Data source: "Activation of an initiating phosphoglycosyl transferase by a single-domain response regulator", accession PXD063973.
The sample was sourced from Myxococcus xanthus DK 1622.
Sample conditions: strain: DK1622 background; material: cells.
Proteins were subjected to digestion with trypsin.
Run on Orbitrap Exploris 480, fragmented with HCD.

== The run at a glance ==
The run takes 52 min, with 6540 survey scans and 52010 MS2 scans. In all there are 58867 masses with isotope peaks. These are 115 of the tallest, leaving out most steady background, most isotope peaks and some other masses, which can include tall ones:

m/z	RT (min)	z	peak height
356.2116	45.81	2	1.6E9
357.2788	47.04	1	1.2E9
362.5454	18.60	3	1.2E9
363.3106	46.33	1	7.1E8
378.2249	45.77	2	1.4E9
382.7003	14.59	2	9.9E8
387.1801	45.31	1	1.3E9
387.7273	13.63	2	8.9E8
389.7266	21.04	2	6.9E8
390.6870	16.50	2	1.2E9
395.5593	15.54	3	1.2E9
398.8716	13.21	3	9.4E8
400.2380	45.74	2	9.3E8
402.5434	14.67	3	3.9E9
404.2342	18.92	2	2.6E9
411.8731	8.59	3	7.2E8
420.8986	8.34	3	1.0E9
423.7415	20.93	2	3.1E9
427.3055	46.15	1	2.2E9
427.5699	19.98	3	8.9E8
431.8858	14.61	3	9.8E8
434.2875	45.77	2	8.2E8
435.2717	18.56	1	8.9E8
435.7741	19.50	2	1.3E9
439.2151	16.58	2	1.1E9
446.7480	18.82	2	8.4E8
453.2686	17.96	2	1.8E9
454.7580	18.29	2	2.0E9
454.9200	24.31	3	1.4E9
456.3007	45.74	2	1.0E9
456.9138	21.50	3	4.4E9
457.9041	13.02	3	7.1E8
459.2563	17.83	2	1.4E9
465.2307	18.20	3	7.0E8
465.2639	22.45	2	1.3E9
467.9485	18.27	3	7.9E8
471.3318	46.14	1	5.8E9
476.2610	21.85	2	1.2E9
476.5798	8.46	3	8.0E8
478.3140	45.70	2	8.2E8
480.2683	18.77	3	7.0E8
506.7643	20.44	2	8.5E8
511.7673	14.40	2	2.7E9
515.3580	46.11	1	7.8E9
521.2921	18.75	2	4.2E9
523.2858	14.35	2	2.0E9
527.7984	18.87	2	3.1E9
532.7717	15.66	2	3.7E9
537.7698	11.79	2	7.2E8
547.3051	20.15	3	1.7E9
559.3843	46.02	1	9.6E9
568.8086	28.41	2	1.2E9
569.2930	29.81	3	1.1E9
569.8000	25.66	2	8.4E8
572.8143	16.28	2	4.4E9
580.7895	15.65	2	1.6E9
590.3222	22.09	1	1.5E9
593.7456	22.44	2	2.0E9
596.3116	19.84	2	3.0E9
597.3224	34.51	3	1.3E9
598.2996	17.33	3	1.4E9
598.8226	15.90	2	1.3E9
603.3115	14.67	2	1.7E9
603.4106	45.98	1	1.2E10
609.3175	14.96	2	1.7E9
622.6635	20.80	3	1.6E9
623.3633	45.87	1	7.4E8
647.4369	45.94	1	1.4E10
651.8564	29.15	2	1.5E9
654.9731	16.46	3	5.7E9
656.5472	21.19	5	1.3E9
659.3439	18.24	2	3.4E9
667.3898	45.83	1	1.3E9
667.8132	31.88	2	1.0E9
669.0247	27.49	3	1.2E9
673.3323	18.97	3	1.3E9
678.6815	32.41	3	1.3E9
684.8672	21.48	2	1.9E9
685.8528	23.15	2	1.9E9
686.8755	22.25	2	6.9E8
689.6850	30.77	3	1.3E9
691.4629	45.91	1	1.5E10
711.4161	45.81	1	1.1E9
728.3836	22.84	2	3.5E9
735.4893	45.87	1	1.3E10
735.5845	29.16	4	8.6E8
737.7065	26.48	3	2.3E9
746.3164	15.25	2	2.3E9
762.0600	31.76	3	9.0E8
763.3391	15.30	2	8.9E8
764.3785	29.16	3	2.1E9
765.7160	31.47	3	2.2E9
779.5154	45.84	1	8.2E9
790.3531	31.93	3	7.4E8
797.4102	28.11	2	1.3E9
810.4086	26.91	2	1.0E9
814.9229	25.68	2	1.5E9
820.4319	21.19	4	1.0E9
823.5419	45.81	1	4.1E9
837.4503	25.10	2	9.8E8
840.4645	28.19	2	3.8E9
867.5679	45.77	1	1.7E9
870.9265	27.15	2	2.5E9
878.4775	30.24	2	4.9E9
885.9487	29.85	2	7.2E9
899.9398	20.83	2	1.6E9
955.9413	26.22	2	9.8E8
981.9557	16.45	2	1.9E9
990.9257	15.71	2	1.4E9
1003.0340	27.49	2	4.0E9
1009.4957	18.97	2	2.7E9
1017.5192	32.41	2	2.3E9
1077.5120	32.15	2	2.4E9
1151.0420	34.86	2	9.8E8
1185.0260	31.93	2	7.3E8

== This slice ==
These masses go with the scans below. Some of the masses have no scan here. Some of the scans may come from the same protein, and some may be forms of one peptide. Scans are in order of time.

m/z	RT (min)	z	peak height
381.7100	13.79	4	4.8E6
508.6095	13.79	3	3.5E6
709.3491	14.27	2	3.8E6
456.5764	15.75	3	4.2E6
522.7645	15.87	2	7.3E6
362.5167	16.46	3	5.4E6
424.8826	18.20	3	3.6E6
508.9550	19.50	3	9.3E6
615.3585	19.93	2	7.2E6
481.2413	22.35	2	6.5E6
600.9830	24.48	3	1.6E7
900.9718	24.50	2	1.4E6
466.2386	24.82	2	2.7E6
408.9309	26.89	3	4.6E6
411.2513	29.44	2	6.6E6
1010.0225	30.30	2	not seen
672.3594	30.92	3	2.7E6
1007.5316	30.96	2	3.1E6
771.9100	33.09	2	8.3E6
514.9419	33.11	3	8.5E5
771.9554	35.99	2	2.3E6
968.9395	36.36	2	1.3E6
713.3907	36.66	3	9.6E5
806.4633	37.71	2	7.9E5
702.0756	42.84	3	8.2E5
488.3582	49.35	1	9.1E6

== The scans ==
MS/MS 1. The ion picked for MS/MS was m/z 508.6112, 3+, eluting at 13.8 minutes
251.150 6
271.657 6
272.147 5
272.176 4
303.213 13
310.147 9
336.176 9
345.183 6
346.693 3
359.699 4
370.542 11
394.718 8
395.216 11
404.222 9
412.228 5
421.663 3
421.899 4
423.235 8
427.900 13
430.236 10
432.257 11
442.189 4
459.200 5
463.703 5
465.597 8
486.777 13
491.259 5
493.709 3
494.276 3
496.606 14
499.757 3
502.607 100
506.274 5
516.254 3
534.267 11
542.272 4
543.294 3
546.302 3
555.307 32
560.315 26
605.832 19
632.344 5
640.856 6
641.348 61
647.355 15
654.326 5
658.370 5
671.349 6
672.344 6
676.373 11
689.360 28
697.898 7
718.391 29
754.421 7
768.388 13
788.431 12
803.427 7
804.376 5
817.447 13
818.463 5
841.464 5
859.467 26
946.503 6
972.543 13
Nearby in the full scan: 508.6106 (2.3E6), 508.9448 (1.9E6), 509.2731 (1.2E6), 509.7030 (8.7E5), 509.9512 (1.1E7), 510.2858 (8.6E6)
Suggested sequence: ELATHLAVEQEKR (almost certain)
From: histidine kinase (MXAN_2785, Q1D8M1)
Peak labels:
m/z 303.213: y2 +KR
m/z 432.257: y3 +E
m/z 560.315: y4 +Q
m/z 689.360: y5 +E
m/z 345.183: y5(2+)
m/z 788.431: y6 +V
m/z 394.718: y6(2+)
m/z 859.467: y7 +A
m/z 430.236: y7(2+)
m/z 972.543: y8 +L
m/z 486.777: y8(2+)
m/z 555.307: y9(2+) +H
m/z 605.832: y10(2+) +T
m/z 404.222: y10(3+)
m/z 641.348: y11(2+) +A
m/z 427.900: y11(3+)
m/z 697.898: y12(2+) +L
m/z 465.597: y12(3+)
m/z 543.294: y4-NH3
m/z 271.657: y4-H2O(2+)
m/z 272.147: y4-NH3(2+)
m/z 671.349: y5-H2O
m/z 336.176: y5-H2O(2+)
m/z 841.464: y7-H2O
m/z 546.302: y9-H2O(2+)
m/z 632.344: y11-H2O(2+)
m/z 534.267: b5-H2O
m/z 647.355: b6-H2O
m/z 718.391: b7-H2O
m/z 359.699: b7-H2O(2+)
m/z 817.447: b8-H2O
m/z 946.503: b9-H2O
m/z 502.607: parent-H2O(3+)
m/z 251.150: int(HL)
m/z 423.235: int(LATH)

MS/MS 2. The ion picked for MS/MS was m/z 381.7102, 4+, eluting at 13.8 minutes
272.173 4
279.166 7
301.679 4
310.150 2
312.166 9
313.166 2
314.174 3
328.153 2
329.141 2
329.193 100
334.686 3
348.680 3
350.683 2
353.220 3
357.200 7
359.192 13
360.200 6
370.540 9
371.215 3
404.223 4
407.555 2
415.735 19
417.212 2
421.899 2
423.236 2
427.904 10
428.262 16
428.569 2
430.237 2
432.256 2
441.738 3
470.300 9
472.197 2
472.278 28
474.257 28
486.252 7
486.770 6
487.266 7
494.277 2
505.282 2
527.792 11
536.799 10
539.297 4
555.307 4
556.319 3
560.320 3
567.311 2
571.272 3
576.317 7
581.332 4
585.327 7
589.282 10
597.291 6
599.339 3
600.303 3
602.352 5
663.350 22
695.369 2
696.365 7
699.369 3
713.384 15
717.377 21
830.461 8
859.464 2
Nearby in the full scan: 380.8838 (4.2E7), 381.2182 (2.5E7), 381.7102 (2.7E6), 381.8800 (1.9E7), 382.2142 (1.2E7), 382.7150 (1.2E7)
The same neutral mass as scan 1, in a different charge state and at about the same time. The peaks in common include that scan's y3, y4, y7, y7(2+), y8(2+), y9(2+), y10(3+) and y11(3+).
Suggested sequence: ELATHLAVEQEKR (highly likely)
From: histidine kinase (MXAN_2785, Q1D8M1)
Peak labels:
m/z 432.256: y3 +EKR
m/z 560.320: y4 +Q
m/z 859.464: y7 +AVE
m/z 430.237: y7(2+)
m/z 486.770: y8(2+) +L
m/z 555.307: y9(2+) +H
m/z 370.540: y9(3+)
m/z 404.223: y10(3+) +T
m/z 427.904: y11(3+) +A
m/z 314.174: b3 +ELA
Likely interfering peptide: LKEDVQVPGR (3+), giving y3 329.193, y4 428.262, y5 556.319, b5 585.327, b6 713.384

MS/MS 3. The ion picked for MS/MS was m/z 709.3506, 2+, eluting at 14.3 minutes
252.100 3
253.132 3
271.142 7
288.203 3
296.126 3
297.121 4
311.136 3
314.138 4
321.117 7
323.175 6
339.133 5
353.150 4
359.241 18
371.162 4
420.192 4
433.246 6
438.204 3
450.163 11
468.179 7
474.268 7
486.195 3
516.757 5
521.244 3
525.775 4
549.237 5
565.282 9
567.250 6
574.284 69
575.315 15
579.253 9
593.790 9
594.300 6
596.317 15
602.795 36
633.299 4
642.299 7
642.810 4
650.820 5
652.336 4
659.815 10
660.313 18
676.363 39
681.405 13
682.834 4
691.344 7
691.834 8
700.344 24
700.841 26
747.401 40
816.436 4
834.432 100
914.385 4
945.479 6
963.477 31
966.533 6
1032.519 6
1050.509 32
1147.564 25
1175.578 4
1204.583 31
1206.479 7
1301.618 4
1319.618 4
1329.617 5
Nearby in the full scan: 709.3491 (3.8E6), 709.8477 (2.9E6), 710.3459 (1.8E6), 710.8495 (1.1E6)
Suggested sequence: VNGPSESATTDAIR (almost certain)
From: histidine kinase (MXAN_2785, Q1D8M1)
Peak labels:
m/z 288.203: y2 +IR
m/z 359.241: y3 +A
m/z 474.268: y4 +D
m/z 575.315: y5 +T
m/z 676.363: y6 +T
m/z 747.401: y7 +A
m/z 834.432: y8 +S
m/z 963.477: y9 +E
m/z 1050.509: y10 +S
m/z 1147.564: y11 +P
m/z 574.284: y11(2+)
m/z 1204.583: y12 +G
m/z 602.795: y12(2+)
m/z 659.815: y13(2+) +N
m/z 271.142: b3 +VNG
m/z 516.757: y10-H2O(2+)
m/z 565.282: y11-H2O(2+)
m/z 593.790: y12-H2O(2+)
m/z 253.132: b3-H2O
m/z 438.204: b5-NH3
m/z 700.344: parent-H2O(2+)
m/z 700.841: parent-NH3(2+)
m/z 296.126: int(PSE-H2O)
m/z 314.138: int(PSE)

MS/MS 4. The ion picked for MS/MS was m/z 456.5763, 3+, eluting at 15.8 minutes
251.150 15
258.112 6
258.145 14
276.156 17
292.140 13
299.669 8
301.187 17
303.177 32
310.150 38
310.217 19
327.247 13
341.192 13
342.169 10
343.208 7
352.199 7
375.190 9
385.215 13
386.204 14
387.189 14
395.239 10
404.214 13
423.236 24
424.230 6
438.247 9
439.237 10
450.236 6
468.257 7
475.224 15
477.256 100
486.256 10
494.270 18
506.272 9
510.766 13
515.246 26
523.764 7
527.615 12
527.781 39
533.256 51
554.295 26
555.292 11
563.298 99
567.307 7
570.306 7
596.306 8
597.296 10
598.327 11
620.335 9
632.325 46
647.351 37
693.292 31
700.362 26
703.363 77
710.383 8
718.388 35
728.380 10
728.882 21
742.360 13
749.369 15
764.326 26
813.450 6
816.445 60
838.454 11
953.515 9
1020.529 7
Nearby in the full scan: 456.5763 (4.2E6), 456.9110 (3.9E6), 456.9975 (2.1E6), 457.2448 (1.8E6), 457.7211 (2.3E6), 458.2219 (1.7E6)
Against scan 2, the neutral mass is about 156.10 Da lighter. Moved by the same mass, divided by the ion's charge: scan 2's y3 to 276.156 (y2 here), y4 to 404.214 (y3 here), y7 to 703.363 (y6 here), y9(2+) to 477.256 (y8(2+) here).
Suggested sequence: ELATHLAVEQEK (almost certain)
From: histidine kinase (MXAN_2785, Q1D8M1)
Peak labels:
m/z 276.156: y2 +EK
m/z 404.214: y3 +Q
m/z 533.256: y4 +E
m/z 632.325: y5 +V
m/z 703.363: y6 +A
m/z 816.445: y7 +L
m/z 953.515: y8 +H
m/z 477.256: y8(2+)
m/z 527.781: y9(2+) +T
m/z 563.298: y10(2+) +A
m/z 258.145: y2-H2O
m/z 386.204: y3-H2O
m/z 387.189: y3-NH3
m/z 515.246: y4-H2O
m/z 554.295: y10-H2O(2+)
m/z 647.351: b6-H2O
m/z 718.388: b7-H2O
m/z 251.150: int(HL)
m/z 292.140: int(ATH-H2O)
m/z 310.150: int(ATH)
m/z 352.199: int(THL)
m/z 423.236: int(LATH)

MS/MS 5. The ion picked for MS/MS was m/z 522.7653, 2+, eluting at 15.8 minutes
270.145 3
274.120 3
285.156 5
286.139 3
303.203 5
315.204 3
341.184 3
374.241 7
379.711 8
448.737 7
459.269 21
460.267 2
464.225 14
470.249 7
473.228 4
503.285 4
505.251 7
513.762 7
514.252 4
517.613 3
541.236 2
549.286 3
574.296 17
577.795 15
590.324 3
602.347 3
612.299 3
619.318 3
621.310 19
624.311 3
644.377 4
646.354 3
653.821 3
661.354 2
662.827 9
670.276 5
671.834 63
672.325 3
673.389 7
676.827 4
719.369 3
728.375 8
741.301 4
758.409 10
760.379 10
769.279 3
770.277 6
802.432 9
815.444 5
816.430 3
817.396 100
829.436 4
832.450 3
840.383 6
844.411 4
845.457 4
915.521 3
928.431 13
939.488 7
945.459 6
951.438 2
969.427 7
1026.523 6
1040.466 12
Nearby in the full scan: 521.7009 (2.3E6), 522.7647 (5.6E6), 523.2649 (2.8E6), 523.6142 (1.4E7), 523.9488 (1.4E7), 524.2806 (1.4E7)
Suggested sequence: VQGWDGVQR (almost certain)
From: histidine kinase (MXAN_2785, Q1D8M1)
Peak labels:
m/z 459.269: y4
m/z 574.296: y5 +D
m/z 760.379: y6 +W
m/z 817.396: y7 +G
m/z 945.459: y8 +Q
m/z 473.228: y8(2+)
m/z 285.156: b3 +VQG
m/z 928.431: y8-NH3
m/z 464.225: y8-H2O(2+)
m/z 513.762: parent-H2O(2+)
m/z 514.252: parent-NH3(2+)

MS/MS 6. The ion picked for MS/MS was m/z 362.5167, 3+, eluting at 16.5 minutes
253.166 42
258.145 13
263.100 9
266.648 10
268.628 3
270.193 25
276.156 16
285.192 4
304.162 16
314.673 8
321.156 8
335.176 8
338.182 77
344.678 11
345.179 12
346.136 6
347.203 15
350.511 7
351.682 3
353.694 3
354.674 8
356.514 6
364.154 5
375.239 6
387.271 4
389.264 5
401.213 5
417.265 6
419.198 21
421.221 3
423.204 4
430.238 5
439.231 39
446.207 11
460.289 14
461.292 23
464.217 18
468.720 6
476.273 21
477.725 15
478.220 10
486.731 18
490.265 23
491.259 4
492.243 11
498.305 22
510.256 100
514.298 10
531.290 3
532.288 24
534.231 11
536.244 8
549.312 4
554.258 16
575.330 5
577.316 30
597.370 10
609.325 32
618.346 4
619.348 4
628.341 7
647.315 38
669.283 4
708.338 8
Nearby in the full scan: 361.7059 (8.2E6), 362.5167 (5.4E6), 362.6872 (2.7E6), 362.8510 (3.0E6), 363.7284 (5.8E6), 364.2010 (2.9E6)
Suggested sequence: LRFDDTYR (almost certain)
From: histidine kinase (MXAN_2785, Q1D8M1)
Peak labels:
m/z 338.182: y2 +YR
m/z 439.231: y3 +T
m/z 554.258: y4 +D
m/z 669.283: y5 +D
m/z 486.731: y7(2+) +RF
m/z 270.193: b2 +LR
m/z 417.265: b3 +F
m/z 532.288: b4 +D
m/z 266.648: b4(2+)
m/z 647.315: b5 +D
m/z 321.156: y2-NH3
m/z 421.221: y3-H2O
m/z 536.244: y4-H2O
m/z 268.628: y4-H2O(2+)
m/z 477.725: y7-H2O(2+)
m/z 478.220: y7-NH3(2+)
m/z 253.166: b2-NH3
m/z 389.264: a3
m/z 356.514: parent-H2O(3+)
m/z 534.231: int(RFDD)

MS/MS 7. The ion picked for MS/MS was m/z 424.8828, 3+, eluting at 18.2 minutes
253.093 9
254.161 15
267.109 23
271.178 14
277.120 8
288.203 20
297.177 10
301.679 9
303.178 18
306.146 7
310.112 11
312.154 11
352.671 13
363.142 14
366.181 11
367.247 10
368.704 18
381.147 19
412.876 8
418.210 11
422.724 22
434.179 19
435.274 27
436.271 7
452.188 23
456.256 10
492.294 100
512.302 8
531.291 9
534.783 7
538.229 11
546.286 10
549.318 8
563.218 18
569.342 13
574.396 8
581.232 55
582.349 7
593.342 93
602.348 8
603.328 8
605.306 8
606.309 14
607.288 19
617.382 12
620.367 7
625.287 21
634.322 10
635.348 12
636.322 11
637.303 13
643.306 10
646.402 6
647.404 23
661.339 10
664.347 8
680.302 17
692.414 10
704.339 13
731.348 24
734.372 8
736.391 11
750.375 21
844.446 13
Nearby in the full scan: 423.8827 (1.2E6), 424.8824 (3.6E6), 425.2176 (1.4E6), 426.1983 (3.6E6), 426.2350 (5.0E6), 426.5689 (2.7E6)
Suggested sequence: ADEILGQHFSR (highly likely)
From: histidine kinase (MXAN_3098, Q1D7S2)
Peak labels:
m/z 546.286: y4
m/z 731.348: y6 +GQ
m/z 366.181: y6(2+)
m/z 844.446: y7 +L
m/z 422.724: y7(2+)
m/z 534.783: y9-H2O(2+)

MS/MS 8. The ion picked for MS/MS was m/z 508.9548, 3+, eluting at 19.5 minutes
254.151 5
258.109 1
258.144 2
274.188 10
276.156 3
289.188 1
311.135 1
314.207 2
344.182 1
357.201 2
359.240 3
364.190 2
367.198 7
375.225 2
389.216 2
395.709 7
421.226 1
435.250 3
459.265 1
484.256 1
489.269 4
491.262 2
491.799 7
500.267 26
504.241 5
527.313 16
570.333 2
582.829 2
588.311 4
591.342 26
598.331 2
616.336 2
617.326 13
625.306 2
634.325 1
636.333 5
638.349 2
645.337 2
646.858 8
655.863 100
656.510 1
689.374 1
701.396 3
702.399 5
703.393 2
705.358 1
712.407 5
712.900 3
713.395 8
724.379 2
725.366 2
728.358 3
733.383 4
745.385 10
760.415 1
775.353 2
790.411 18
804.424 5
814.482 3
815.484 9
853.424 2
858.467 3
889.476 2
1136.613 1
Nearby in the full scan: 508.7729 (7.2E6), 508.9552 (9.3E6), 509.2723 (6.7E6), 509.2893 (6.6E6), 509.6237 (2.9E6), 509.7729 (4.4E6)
Suggested sequence: TIEQALRPGAEAIR (almost certain)
From: histidine kinase (MXAN_2785, Q1D8M1)
Peak labels:
m/z 359.240: y3 +AIR
m/z 713.395: y7
m/z 357.201: y7(2+)
m/z 435.250: y8(2+) +R
m/z 491.799: y9(2+) +L
m/z 527.313: y10(2+) +A
m/z 591.342: y11(2+) +Q
m/z 655.863: y12(2+) +E
m/z 712.407: y13(2+) +I
m/z 344.182: b3 +TIE
m/z 598.331: y6-H2O
m/z 582.829: y11-NH3(2+)
m/z 646.858: y12-H2O(2+)
m/z 638.349: b6-H2O
m/z 258.109: int(EQ)
Likely interfering peptide: QVGPFNVEK (2+), giving y2 276.156, y3 375.225, y4 489.269, y5 636.333, y6 733.383, y7 790.411, y8 889.476

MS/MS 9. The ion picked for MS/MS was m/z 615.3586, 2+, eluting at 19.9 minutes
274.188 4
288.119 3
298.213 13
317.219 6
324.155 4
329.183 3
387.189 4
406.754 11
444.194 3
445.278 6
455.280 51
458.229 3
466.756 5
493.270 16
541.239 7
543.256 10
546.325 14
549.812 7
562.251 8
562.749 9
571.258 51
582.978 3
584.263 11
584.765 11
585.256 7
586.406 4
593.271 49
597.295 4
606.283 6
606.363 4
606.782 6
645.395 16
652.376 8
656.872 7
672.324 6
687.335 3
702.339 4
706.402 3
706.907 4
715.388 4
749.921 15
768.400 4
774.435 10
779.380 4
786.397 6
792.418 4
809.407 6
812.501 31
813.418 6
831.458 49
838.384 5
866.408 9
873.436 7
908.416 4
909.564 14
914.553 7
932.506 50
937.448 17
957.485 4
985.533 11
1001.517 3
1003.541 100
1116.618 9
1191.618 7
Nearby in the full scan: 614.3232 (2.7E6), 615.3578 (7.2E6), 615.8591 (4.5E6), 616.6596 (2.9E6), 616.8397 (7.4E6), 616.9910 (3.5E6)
Suggested sequence: LLATGEVTQVAK (almost certain)
From: histidine kinase (MXAN_2785, Q1D8M1)
Peak labels:
m/z 317.219: y3 +VAK
m/z 445.278: y4 +Q
m/z 546.325: y5 +T
m/z 645.395: y6 +V
m/z 774.435: y7 +E
m/z 831.458: y8 +G
m/z 932.506: y9 +T
m/z 466.756: y9(2+)
m/z 1003.541: y10 +A
m/z 1116.618: y11 +L
m/z 298.213: b3 +LLA
m/z 985.533: y10-H2O
m/z 493.270: y10-H2O(2+)
m/z 549.812: y11-H2O(2+)
m/z 288.119: int(TGE)
m/z 329.183: int(VTQ)
m/z 387.189: int(TGEV)
Likely interfering peptide: VPAQM[+15.9949]PPEAPPELVAKR (3+), giving b5 543.256, y5 586.406, y7 812.501, b8 866.408, b9 937.448

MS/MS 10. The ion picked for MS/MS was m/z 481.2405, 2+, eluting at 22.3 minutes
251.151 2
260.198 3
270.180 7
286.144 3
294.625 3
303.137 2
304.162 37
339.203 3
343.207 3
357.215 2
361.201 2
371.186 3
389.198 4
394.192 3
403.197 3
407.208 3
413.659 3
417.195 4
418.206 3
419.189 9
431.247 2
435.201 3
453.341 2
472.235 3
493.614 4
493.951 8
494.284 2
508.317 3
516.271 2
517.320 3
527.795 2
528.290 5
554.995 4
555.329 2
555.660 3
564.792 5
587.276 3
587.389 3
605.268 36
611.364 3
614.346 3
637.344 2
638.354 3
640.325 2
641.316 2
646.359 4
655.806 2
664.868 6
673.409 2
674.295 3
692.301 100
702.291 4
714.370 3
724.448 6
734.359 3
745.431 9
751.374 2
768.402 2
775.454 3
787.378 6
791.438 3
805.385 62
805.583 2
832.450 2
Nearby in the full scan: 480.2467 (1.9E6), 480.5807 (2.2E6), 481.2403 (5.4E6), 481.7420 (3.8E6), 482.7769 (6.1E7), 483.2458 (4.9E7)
Suggested sequence: GVLSWDER (almost certain)
From: histidine kinase (MXAN_2785, Q1D8M1)
Peak labels:
m/z 304.162: y2 +ER
m/z 419.189: y3 +D
m/z 605.268: y4 +W
m/z 303.137: y4(2+)
m/z 692.301: y5 +S
m/z 805.385: y6 +L
m/z 403.197: y6(2+)
m/z 270.180: b3 +GVL
m/z 357.215: b4 +S
m/z 294.625: y4-NH3(2+)
m/z 674.295: y5-H2O
m/z 787.378: y6-H2O
m/z 394.192: y6-H2O(2+)
m/z 339.203: b4-H2O
m/z 472.235: parent-H2O(2+)

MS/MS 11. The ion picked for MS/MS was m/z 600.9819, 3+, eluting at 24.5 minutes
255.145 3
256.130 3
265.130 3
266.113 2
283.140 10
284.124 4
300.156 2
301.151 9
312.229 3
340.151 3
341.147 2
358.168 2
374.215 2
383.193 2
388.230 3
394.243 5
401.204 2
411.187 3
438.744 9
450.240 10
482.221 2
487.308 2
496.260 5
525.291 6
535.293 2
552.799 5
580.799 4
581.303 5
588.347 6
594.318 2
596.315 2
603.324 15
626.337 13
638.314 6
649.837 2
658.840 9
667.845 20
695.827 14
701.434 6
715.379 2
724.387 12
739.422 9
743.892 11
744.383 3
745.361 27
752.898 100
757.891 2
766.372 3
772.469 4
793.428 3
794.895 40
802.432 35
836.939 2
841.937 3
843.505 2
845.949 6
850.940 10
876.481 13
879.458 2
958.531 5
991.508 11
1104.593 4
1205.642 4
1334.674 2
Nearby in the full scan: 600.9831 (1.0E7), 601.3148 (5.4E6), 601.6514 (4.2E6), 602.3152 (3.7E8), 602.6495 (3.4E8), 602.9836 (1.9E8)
Suggested sequence: VLVVDDEEDTRELLR (highly likely)
From: histidine kinase (MXAN_2785, Q1D8M1)
Peak labels:
m/z 394.243: y6(2+)
m/z 580.799: y9(2+) +EED
m/z 638.314: y10(2+) +D
m/z 695.827: y11(2+) +D
m/z 745.361: y12(2+) +V
m/z 794.895: y13(2+) +V
m/z 312.229: b3 +VLV
m/z 581.303: y9(2+)+i

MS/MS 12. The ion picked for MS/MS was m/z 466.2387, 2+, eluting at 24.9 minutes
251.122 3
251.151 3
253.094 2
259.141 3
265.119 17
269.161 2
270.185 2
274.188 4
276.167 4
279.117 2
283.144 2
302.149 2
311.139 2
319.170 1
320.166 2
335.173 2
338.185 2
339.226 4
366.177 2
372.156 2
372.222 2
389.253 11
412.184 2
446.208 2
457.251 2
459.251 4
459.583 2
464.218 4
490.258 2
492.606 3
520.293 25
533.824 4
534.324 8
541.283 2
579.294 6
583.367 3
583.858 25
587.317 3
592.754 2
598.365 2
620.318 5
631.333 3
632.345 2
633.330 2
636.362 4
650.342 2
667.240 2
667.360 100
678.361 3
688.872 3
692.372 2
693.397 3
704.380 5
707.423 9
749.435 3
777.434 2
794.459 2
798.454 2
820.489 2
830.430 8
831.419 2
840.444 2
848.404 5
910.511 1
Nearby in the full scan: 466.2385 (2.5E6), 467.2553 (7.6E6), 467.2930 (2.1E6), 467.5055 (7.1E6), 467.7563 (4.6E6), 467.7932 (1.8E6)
Suggested sequence: TYFMLTR (almost certain)
From: histidine kinase (MXAN_2785, Q1D8M1)
Peak labels:
m/z 276.167: y2 +TR
m/z 389.253: y3 +L
m/z 520.293: y4 +M
m/z 667.360: y5 +F
m/z 830.430: y6 +Y
m/z 265.119: b2 +TY
m/z 412.184: b3 +F
m/z 259.141: y2-NH3
m/z 372.222: y3-NH3
m/z 650.342: y5-NH3
m/z 251.122: int(FM-CO)
m/z 279.117: int(FM)
m/z 283.144: int(YF-CO)
m/z 311.139: int(YF)

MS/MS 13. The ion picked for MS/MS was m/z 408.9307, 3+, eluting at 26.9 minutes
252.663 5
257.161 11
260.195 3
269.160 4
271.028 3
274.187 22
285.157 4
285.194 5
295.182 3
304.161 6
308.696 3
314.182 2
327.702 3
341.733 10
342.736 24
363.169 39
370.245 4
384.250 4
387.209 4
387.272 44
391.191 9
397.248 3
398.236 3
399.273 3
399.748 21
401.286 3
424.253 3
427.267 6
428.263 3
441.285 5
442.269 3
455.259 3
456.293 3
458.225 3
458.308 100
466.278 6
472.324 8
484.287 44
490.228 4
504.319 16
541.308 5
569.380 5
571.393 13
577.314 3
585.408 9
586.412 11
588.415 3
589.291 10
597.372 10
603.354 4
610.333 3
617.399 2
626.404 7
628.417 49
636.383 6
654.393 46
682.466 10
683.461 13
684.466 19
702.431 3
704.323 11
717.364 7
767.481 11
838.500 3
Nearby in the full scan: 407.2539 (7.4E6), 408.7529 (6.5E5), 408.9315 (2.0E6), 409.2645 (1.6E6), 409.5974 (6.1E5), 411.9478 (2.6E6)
Suggested sequence: KAGGLGLGLAIVR (almost certain)
From: histidine kinase (MXAN_2785, Q1D8M1)
Peak labels:
m/z 274.187: y2 +VR
m/z 387.272: y3 +I
m/z 458.308: y4 +A
m/z 571.393: y5 +L
m/z 628.417: y6 +G
m/z 257.161: b3 +KAG
m/z 314.182: b4 +G
m/z 427.267: b5 +L
m/z 484.287: b6 +G
m/z 597.372: b7 +L
m/z 654.393: b8 +G
m/z 327.702: b8(2+)
m/z 767.481: b9 +L
m/z 370.245: y3-NH3
m/z 441.285: y4-NH3
m/z 466.278: b6-H2O
m/z 636.383: b8-H2O
m/z 399.273: a5
m/z 456.293: a6
m/z 569.380: a7
m/z 285.157: int(GGLG)

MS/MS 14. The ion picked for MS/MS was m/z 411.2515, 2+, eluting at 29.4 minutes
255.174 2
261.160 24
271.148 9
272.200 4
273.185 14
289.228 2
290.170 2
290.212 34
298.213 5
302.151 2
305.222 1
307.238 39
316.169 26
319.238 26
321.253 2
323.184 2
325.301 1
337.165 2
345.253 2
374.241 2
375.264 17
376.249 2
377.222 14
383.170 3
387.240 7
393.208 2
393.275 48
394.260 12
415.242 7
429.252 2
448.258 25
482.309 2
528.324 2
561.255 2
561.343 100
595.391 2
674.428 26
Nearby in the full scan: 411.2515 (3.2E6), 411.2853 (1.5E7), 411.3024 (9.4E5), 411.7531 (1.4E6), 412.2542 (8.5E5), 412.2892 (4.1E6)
Suggested sequence: FLLAMVK (highly likely)
From: histidine kinase (MXAN_2785, Q1D8M1)
Peak labels:
m/z 377.222: y3 +MVK
m/z 448.258: y4 +A
m/z 561.343: y5 +L
m/z 674.428: y6 +L
m/z 261.160: b2 +FL
m/z 374.241: b3 +L
m/z 298.213: int(LLA)
m/z 302.151: int(AMV)
m/z 316.169: int(LAM)
m/z 429.252: int(LLAM)

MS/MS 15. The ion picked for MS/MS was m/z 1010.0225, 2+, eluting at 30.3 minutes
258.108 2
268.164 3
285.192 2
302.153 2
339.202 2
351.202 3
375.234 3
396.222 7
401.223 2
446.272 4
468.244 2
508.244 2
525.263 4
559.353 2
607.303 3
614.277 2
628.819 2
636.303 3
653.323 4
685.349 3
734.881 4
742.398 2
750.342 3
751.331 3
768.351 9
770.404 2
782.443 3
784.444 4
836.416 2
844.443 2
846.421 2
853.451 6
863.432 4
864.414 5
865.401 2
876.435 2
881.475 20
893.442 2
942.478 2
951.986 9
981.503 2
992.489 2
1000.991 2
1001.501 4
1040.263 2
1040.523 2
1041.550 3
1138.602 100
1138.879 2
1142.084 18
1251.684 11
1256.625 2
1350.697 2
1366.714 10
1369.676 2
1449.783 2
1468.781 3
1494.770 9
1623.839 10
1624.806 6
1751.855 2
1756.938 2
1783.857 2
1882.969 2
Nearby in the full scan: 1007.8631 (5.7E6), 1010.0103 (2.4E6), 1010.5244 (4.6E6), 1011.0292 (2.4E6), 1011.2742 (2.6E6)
Suggested sequence: GPLQEQDIPC[+57.0215]PPQLASLR (almost certain)
From: histidine kinase (MXAN_2785, Q1D8M1)
Peak labels:
m/z 375.234: y3 +SLR
m/z 446.272: y4 +A
m/z 559.353: y5 +L
m/z 1041.550: y9
m/z 1138.602: y10 +P
m/z 1251.684: y11 +I
m/z 1366.714: y12 +D
m/z 1494.770: y13 +Q
m/z 1751.855: y15 +QE
m/z 876.435: y15(2+)
m/z 981.503: y17(2+) +PL
m/z 268.164: b3 +GPL
m/z 396.222: b4 +Q
m/z 525.263: b5 +E
m/z 653.323: b6 +Q
m/z 768.351: b7 +D
m/z 508.244: b5-NH3
m/z 636.303: b6-NH3
m/z 750.342: b7-H2O
m/z 751.331: b7-NH3
m/z 863.432: b8-H2O
m/z 864.414: b8-NH3
m/z 1001.501: parent-NH3(2+)
m/z 258.108: int(QE)
m/z 339.202: int(PLQ)
m/z 468.244: int(PLQE)

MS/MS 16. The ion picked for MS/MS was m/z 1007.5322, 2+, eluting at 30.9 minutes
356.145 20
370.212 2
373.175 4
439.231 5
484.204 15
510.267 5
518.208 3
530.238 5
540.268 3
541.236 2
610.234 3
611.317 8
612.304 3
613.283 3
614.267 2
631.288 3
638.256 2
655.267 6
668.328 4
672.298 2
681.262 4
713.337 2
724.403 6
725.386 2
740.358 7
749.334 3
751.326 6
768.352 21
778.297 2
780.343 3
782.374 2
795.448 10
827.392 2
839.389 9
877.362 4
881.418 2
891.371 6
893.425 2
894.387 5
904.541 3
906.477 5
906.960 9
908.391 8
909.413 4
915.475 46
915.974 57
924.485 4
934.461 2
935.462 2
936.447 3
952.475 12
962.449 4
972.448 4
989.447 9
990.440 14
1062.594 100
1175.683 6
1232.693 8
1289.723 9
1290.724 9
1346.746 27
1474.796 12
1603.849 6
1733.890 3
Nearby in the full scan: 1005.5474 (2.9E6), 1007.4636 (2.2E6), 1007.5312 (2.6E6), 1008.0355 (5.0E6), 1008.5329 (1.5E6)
Suggested sequence: ALPEEQGGGIPAVALTAYTR (almost certain)
From: histidine kinase (MXAN_2785, Q1D8M1)
Peak labels:
m/z 439.231: y3 +YTR
m/z 510.267: y4 +A
m/z 611.317: y5 +T
m/z 724.403: y6 +L
m/z 795.448: y7 +A
m/z 1062.594: y10 +PAV
m/z 1175.683: y11 +I
m/z 1232.693: y12 +G
m/z 1289.723: y13 +G
m/z 1346.746: y14 +G
m/z 1474.796: y15 +Q
m/z 1603.849: y16 +E
m/z 915.475: y18(2+) +PE
m/z 540.268: b5
m/z 668.328: b6 +Q
m/z 782.374: b8 +GG
m/z 839.389: b9 +G
m/z 952.475: b10 +I
m/z 906.477: y18-H2O(2+)
m/z 906.960: y18-NH3(2+)
m/z 934.461: b10-H2O
m/z 935.462: b10-NH3
m/z 924.485: a10
m/z 356.145: int(PEE)
m/z 484.204: int(PEEQ)
m/z 915.974: y18(2+)+i
m/z 1290.724: y13+i

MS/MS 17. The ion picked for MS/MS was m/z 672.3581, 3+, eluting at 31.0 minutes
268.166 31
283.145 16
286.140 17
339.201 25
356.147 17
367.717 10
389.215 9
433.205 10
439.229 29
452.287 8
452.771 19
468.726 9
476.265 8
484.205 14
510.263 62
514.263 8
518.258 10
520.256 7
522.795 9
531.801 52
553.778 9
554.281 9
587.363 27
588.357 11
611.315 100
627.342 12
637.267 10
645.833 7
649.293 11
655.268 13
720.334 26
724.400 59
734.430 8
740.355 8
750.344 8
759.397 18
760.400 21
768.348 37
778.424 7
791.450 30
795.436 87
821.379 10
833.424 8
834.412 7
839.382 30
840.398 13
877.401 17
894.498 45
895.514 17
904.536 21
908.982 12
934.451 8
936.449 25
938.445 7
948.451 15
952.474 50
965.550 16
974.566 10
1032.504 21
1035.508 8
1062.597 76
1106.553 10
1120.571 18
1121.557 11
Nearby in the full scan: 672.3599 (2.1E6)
Suggested sequence: ALPEEQGGGIPAVALTAYTR selected as M+1 (highly likely)
From: histidine kinase (MXAN_2785, Q1D8M1)
Peak labels:
m/z 439.229: y3 +YTR
m/z 510.263: y4 +A
m/z 611.315: y5 +T
m/z 724.400: y6 +L
m/z 795.436: y7 +A
m/z 894.498: y8 +V
m/z 965.550: y9 +A
m/z 1062.597: y10 +P
m/z 531.801: y10(2+)
m/z 839.382: b9
m/z 952.474: b10 +I
m/z 1120.571: b12 +PA
m/z 389.215: y7-H2O(2+)
m/z 522.795: y10-H2O(2+)
m/z 821.379: b9-H2O
m/z 934.451: b10-H2O
m/z 1032.504: b11-NH3
m/z 268.166: int(GIP)
m/z 339.201: int(GIPA)
m/z 356.147: int(PEE)
m/z 452.287: int(PAVAL)
m/z 484.205: int(PEEQ)

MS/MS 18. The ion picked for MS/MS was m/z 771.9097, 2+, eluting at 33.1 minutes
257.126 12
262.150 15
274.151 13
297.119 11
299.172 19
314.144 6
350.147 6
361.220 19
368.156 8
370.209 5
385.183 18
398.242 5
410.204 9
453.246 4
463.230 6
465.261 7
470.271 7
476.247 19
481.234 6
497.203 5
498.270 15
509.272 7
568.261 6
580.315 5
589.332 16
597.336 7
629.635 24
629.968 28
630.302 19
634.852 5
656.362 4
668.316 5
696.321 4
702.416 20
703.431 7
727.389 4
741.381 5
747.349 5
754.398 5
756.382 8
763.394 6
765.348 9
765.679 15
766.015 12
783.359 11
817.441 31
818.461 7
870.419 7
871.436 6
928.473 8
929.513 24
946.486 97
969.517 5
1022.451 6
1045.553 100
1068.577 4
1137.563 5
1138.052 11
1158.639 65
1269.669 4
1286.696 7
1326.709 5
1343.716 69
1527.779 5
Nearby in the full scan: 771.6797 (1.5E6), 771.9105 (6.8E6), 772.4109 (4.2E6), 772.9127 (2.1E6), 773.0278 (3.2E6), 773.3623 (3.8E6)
Suggested sequence: AQGQLVEDLLDVSR (almost certain)
From: histidine kinase (MXAN_2785, Q1D8M1)
Peak labels:
m/z 262.150: y2 +SR
m/z 361.220: y3 +V
m/z 476.247: y4 +D
m/z 589.332: y5 +L
m/z 702.416: y6 +L
m/z 817.441: y7 +D
m/z 946.486: y8 +E
m/z 1045.553: y9 +V
m/z 1158.639: y10 +L
m/z 1286.696: y11 +Q
m/z 1343.716: y12 +G
m/z 257.126: b3 +AQG
m/z 385.183: b4 +Q
m/z 498.270: b5 +L
m/z 597.336: b6 +V
m/z 928.473: y8-H2O
m/z 1269.669: y11-NH3
m/z 634.852: y11-H2O(2+)
m/z 727.389: y13-H2O(2+)
m/z 368.156: b4-NH3
m/z 580.315: b6-NH3
m/z 470.271: a5
m/z 763.394: parent-NH3(2+)
m/z 299.172: int(GQL)
m/z 314.144: int(QGQ)
m/z 398.242: int(GQLV)

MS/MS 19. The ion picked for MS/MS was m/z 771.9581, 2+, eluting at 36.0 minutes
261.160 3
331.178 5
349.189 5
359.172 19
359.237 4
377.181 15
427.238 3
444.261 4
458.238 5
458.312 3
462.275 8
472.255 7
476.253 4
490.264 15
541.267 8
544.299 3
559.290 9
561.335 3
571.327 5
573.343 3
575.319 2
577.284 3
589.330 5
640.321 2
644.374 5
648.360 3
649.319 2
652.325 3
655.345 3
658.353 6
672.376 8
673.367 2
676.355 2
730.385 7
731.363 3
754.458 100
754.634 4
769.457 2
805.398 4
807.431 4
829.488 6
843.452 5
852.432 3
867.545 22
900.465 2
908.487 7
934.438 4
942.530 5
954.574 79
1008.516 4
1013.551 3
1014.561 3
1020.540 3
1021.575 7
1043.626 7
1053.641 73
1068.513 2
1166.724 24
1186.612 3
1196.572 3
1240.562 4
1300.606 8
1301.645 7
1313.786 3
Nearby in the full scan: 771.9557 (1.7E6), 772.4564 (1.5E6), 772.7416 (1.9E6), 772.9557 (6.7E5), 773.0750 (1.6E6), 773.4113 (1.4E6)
Suggested sequence: GATFIVSLPQAVALR (highly likely)
From: histidine kinase (MXAN_2785, Q1D8M1)
Peak labels:
m/z 359.237: y3 +ALR
m/z 458.312: y4 +V
m/z 754.458: y7 +PQA
m/z 867.545: y8 +L
m/z 954.574: y9 +S
m/z 1053.641: y10 +V
m/z 1166.724: y11 +I
m/z 1313.786: y12 +F
m/z 377.181: b4
m/z 490.264: b5 +I
m/z 589.330: b6 +V
m/z 676.355: b7 +S
m/z 1014.561: b10 +LPQ
m/z 359.172: b4-H2O
m/z 472.255: b5-H2O
m/z 571.327: b6-H2O
m/z 658.353: b7-H2O
m/z 349.189: a4
m/z 561.335: a6
m/z 261.160: int(FI)

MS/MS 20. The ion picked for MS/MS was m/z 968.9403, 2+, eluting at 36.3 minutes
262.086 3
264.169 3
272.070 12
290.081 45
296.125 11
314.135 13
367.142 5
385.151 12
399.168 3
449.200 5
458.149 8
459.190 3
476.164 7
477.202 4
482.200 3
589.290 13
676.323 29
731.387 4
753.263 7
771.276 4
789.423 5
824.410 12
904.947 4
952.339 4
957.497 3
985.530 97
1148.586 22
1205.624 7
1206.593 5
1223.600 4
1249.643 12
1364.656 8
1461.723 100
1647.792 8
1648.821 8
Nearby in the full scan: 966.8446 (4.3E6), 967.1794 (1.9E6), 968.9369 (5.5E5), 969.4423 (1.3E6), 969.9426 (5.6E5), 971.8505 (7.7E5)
Suggested sequence: EC[+57.0215]WPDTYPVISPWMR (almost certain)
From: histidine kinase (MXAN_2785, Q1D8M1)
Peak labels:
m/z 589.290: y4
m/z 676.323: y5 +S
m/z 789.423: y6 +I
m/z 985.530: y8 +PV
m/z 1148.586: y9 +Y
m/z 1249.643: y10 +T
m/z 1364.656: y11 +D
m/z 1461.723: y12 +P
m/z 1647.792: y13 +W
m/z 824.410: y13(2+)
m/z 290.081: b2 +EC[+57.0215]
m/z 476.164: b3 +W
m/z 952.339: b7
m/z 272.070: b2-H2O
m/z 458.149: b3-H2O
m/z 771.276: b6-H2O
m/z 262.086: a2
m/z 296.125: int(PDT-H2O)
m/z 314.135: int(PDT)
m/z 399.168: int(WPD)
m/z 477.202: int(PDTY)

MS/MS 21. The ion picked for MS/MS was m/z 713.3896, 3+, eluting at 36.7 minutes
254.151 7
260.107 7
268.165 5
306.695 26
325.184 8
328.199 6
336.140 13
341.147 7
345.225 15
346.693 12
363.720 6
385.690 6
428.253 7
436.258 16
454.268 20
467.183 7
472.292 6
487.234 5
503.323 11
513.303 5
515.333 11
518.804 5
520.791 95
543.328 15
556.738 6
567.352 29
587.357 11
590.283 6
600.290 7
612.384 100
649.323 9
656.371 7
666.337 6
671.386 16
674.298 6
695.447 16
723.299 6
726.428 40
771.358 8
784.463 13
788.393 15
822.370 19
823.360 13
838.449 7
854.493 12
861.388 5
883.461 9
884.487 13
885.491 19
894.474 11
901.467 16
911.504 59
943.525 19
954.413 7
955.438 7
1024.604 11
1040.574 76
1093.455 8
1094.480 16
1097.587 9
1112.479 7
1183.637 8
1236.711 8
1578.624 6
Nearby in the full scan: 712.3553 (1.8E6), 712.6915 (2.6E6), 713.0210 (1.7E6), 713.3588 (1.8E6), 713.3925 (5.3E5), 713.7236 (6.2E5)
Suggested sequence: QLTSQTELPVPGGELGELLR selected as M+1 (highly likely)
From: histidine kinase (MXAN_2785, Q1D8M1)
Peak labels:
m/z 587.357: y5
m/z 943.525: y9
m/z 1040.574: y10 +P
m/z 520.791: y10(2+)
m/z 1236.711: y12 +PV
m/z 788.393: b7
m/z 901.467: b8 +L
m/z 1097.587: b10 +PV
m/z 513.303: y4-NH3
m/z 325.184: b3-H2O
m/z 771.358: b7-NH3
m/z 883.461: b8-H2O
m/z 254.151: int(VPG)
m/z 341.147: int(PGGE)

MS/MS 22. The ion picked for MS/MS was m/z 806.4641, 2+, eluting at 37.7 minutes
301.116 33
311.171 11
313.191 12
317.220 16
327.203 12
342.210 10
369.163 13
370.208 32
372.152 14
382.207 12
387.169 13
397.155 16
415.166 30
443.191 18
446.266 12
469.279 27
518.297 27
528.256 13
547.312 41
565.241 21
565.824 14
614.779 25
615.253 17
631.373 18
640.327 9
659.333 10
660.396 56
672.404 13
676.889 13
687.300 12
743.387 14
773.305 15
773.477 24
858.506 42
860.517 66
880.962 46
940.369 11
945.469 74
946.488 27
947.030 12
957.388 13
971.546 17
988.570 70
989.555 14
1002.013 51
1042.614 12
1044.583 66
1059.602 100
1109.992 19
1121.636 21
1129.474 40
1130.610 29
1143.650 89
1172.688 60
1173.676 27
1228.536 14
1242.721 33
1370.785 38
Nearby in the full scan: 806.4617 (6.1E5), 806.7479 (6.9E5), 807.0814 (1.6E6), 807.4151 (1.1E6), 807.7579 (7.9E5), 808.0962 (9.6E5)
Suggested sequence: LQQVVWNLLSNAVK (almost certain)
From: histidine kinase (MXAN_2785, Q1D8M1)
Peak labels:
m/z 317.220: y3 +AVK
m/z 518.297: y5 +SN
m/z 631.373: y6 +L
m/z 858.506: y8 +NL
m/z 1044.583: y9 +W
m/z 1143.650: y10 +V
m/z 1242.721: y11 +V
m/z 1370.785: y12 +Q
m/z 370.208: b3 +LQQ
m/z 469.279: b4 +V
m/z 676.889: y12-H2O(2+)
m/z 342.210: a3
m/z 327.203: int(QVV)

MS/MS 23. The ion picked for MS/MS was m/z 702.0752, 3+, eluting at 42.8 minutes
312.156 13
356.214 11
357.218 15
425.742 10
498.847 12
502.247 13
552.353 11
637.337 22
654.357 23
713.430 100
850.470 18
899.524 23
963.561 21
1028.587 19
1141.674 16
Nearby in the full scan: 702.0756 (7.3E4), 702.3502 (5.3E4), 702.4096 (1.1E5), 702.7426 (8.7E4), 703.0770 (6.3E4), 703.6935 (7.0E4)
Suggested sequence: QAVAANVPVLLESVPSLLGAR (about even); QAVAANVPVLLESVPSILGAR (about even)
These differ only by I and L, which have the same mass.
From: histidine kinase (MXAN_2785, Q1D8M1)
Peak labels (best match):
m/z 713.430: y7
m/z 357.218: y7(2+)
m/z 899.524: y9 +SV
m/z 1028.587: y10 +E
m/z 1141.674: y11 +L
m/z 654.357: b7
m/z 850.470: b9 +PV
m/z 963.561: b10 +L
m/z 637.337: b7-NH3

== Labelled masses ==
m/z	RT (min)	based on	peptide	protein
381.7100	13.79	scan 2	ELATHLAVEQEKR	histidine kinase (Q1D8M1)
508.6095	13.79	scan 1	ELATHLAVEQEKR	histidine kinase (Q1D8M1)
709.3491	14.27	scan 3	VNGPSESATTDAIR	histidine kinase (Q1D8M1)
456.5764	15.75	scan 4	ELATHLAVEQEK	histidine kinase (Q1D8M1)
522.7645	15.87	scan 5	VQGWDGVQR	histidine kinase (Q1D8M1)
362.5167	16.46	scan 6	LRFDDTYR	histidine kinase (Q1D8M1)
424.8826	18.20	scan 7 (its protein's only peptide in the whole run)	ADEILGQHFSR	histidine kinase (Q1D7S2) (rests on one peptide)
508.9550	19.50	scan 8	TIEQALRPGAEAIR	histidine kinase (Q1D8M1)
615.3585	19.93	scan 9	LLATGEVTQVAK	histidine kinase (Q1D8M1)
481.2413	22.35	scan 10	GVLSWDER	histidine kinase (Q1D8M1)
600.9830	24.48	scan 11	VLVVDDEEDTRELLR	histidine kinase (Q1D8M1)
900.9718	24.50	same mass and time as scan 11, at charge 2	VLVVDDEEDTRELLR	histidine kinase (Q1D8M1)
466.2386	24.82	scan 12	TYFMLTR	histidine kinase (Q1D8M1)
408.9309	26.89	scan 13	KAGGLGLGLAIVR	histidine kinase (Q1D8M1)
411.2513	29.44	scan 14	FLLAMVK	histidine kinase (Q1D8M1)
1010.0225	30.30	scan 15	GPLQEQDIPC[+57.0215]PPQLASLR	histidine kinase (Q1D8M1)
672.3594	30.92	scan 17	ALPEEQGGGIPAVALTAYTR selected as M+1	histidine kinase (Q1D8M1)
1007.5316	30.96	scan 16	ALPEEQGGGIPAVALTAYTR	histidine kinase (Q1D8M1)
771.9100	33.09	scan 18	AQGQLVEDLLDVSR	histidine kinase (Q1D8M1)
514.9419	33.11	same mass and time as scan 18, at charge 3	AQGQLVEDLLDVSR	histidine kinase (Q1D8M1)
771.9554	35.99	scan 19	GATFIVSLPQAVALR	histidine kinase (Q1D8M1)
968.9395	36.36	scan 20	EC[+57.0215]WPDTYPVISPWMR	histidine kinase (Q1D8M1)
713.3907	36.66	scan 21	QLTSQTELPVPGGELGELLR selected as M+1	histidine kinase (Q1D8M1)
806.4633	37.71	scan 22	LQQVVWNLLSNAVK	histidine kinase (Q1D8M1)
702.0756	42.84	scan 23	QAVAANVPVLLESVPSLLGAR (I or L uncertain)	histidine kinase (Q1D8M1)
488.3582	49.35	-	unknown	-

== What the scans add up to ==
- Scans 1, 2, 3, 4, 5, 6, 8, 9, 10, 11, 12, 13, 14, 15, 16, 17, 18, 19, 20, 21, 22 and 23: 20 peptides of histidine kinase (MXAN_2785, Q1D8M1). These scans cover residues 70-89, 156-170, 172-190, 243-256, 308-328, 365-372, 381-393, 449-456, 489-502, 507-522, 745-758, 812-825, 877-889, 909-923, 934-966 and 1017-1036 of its 1077 residues.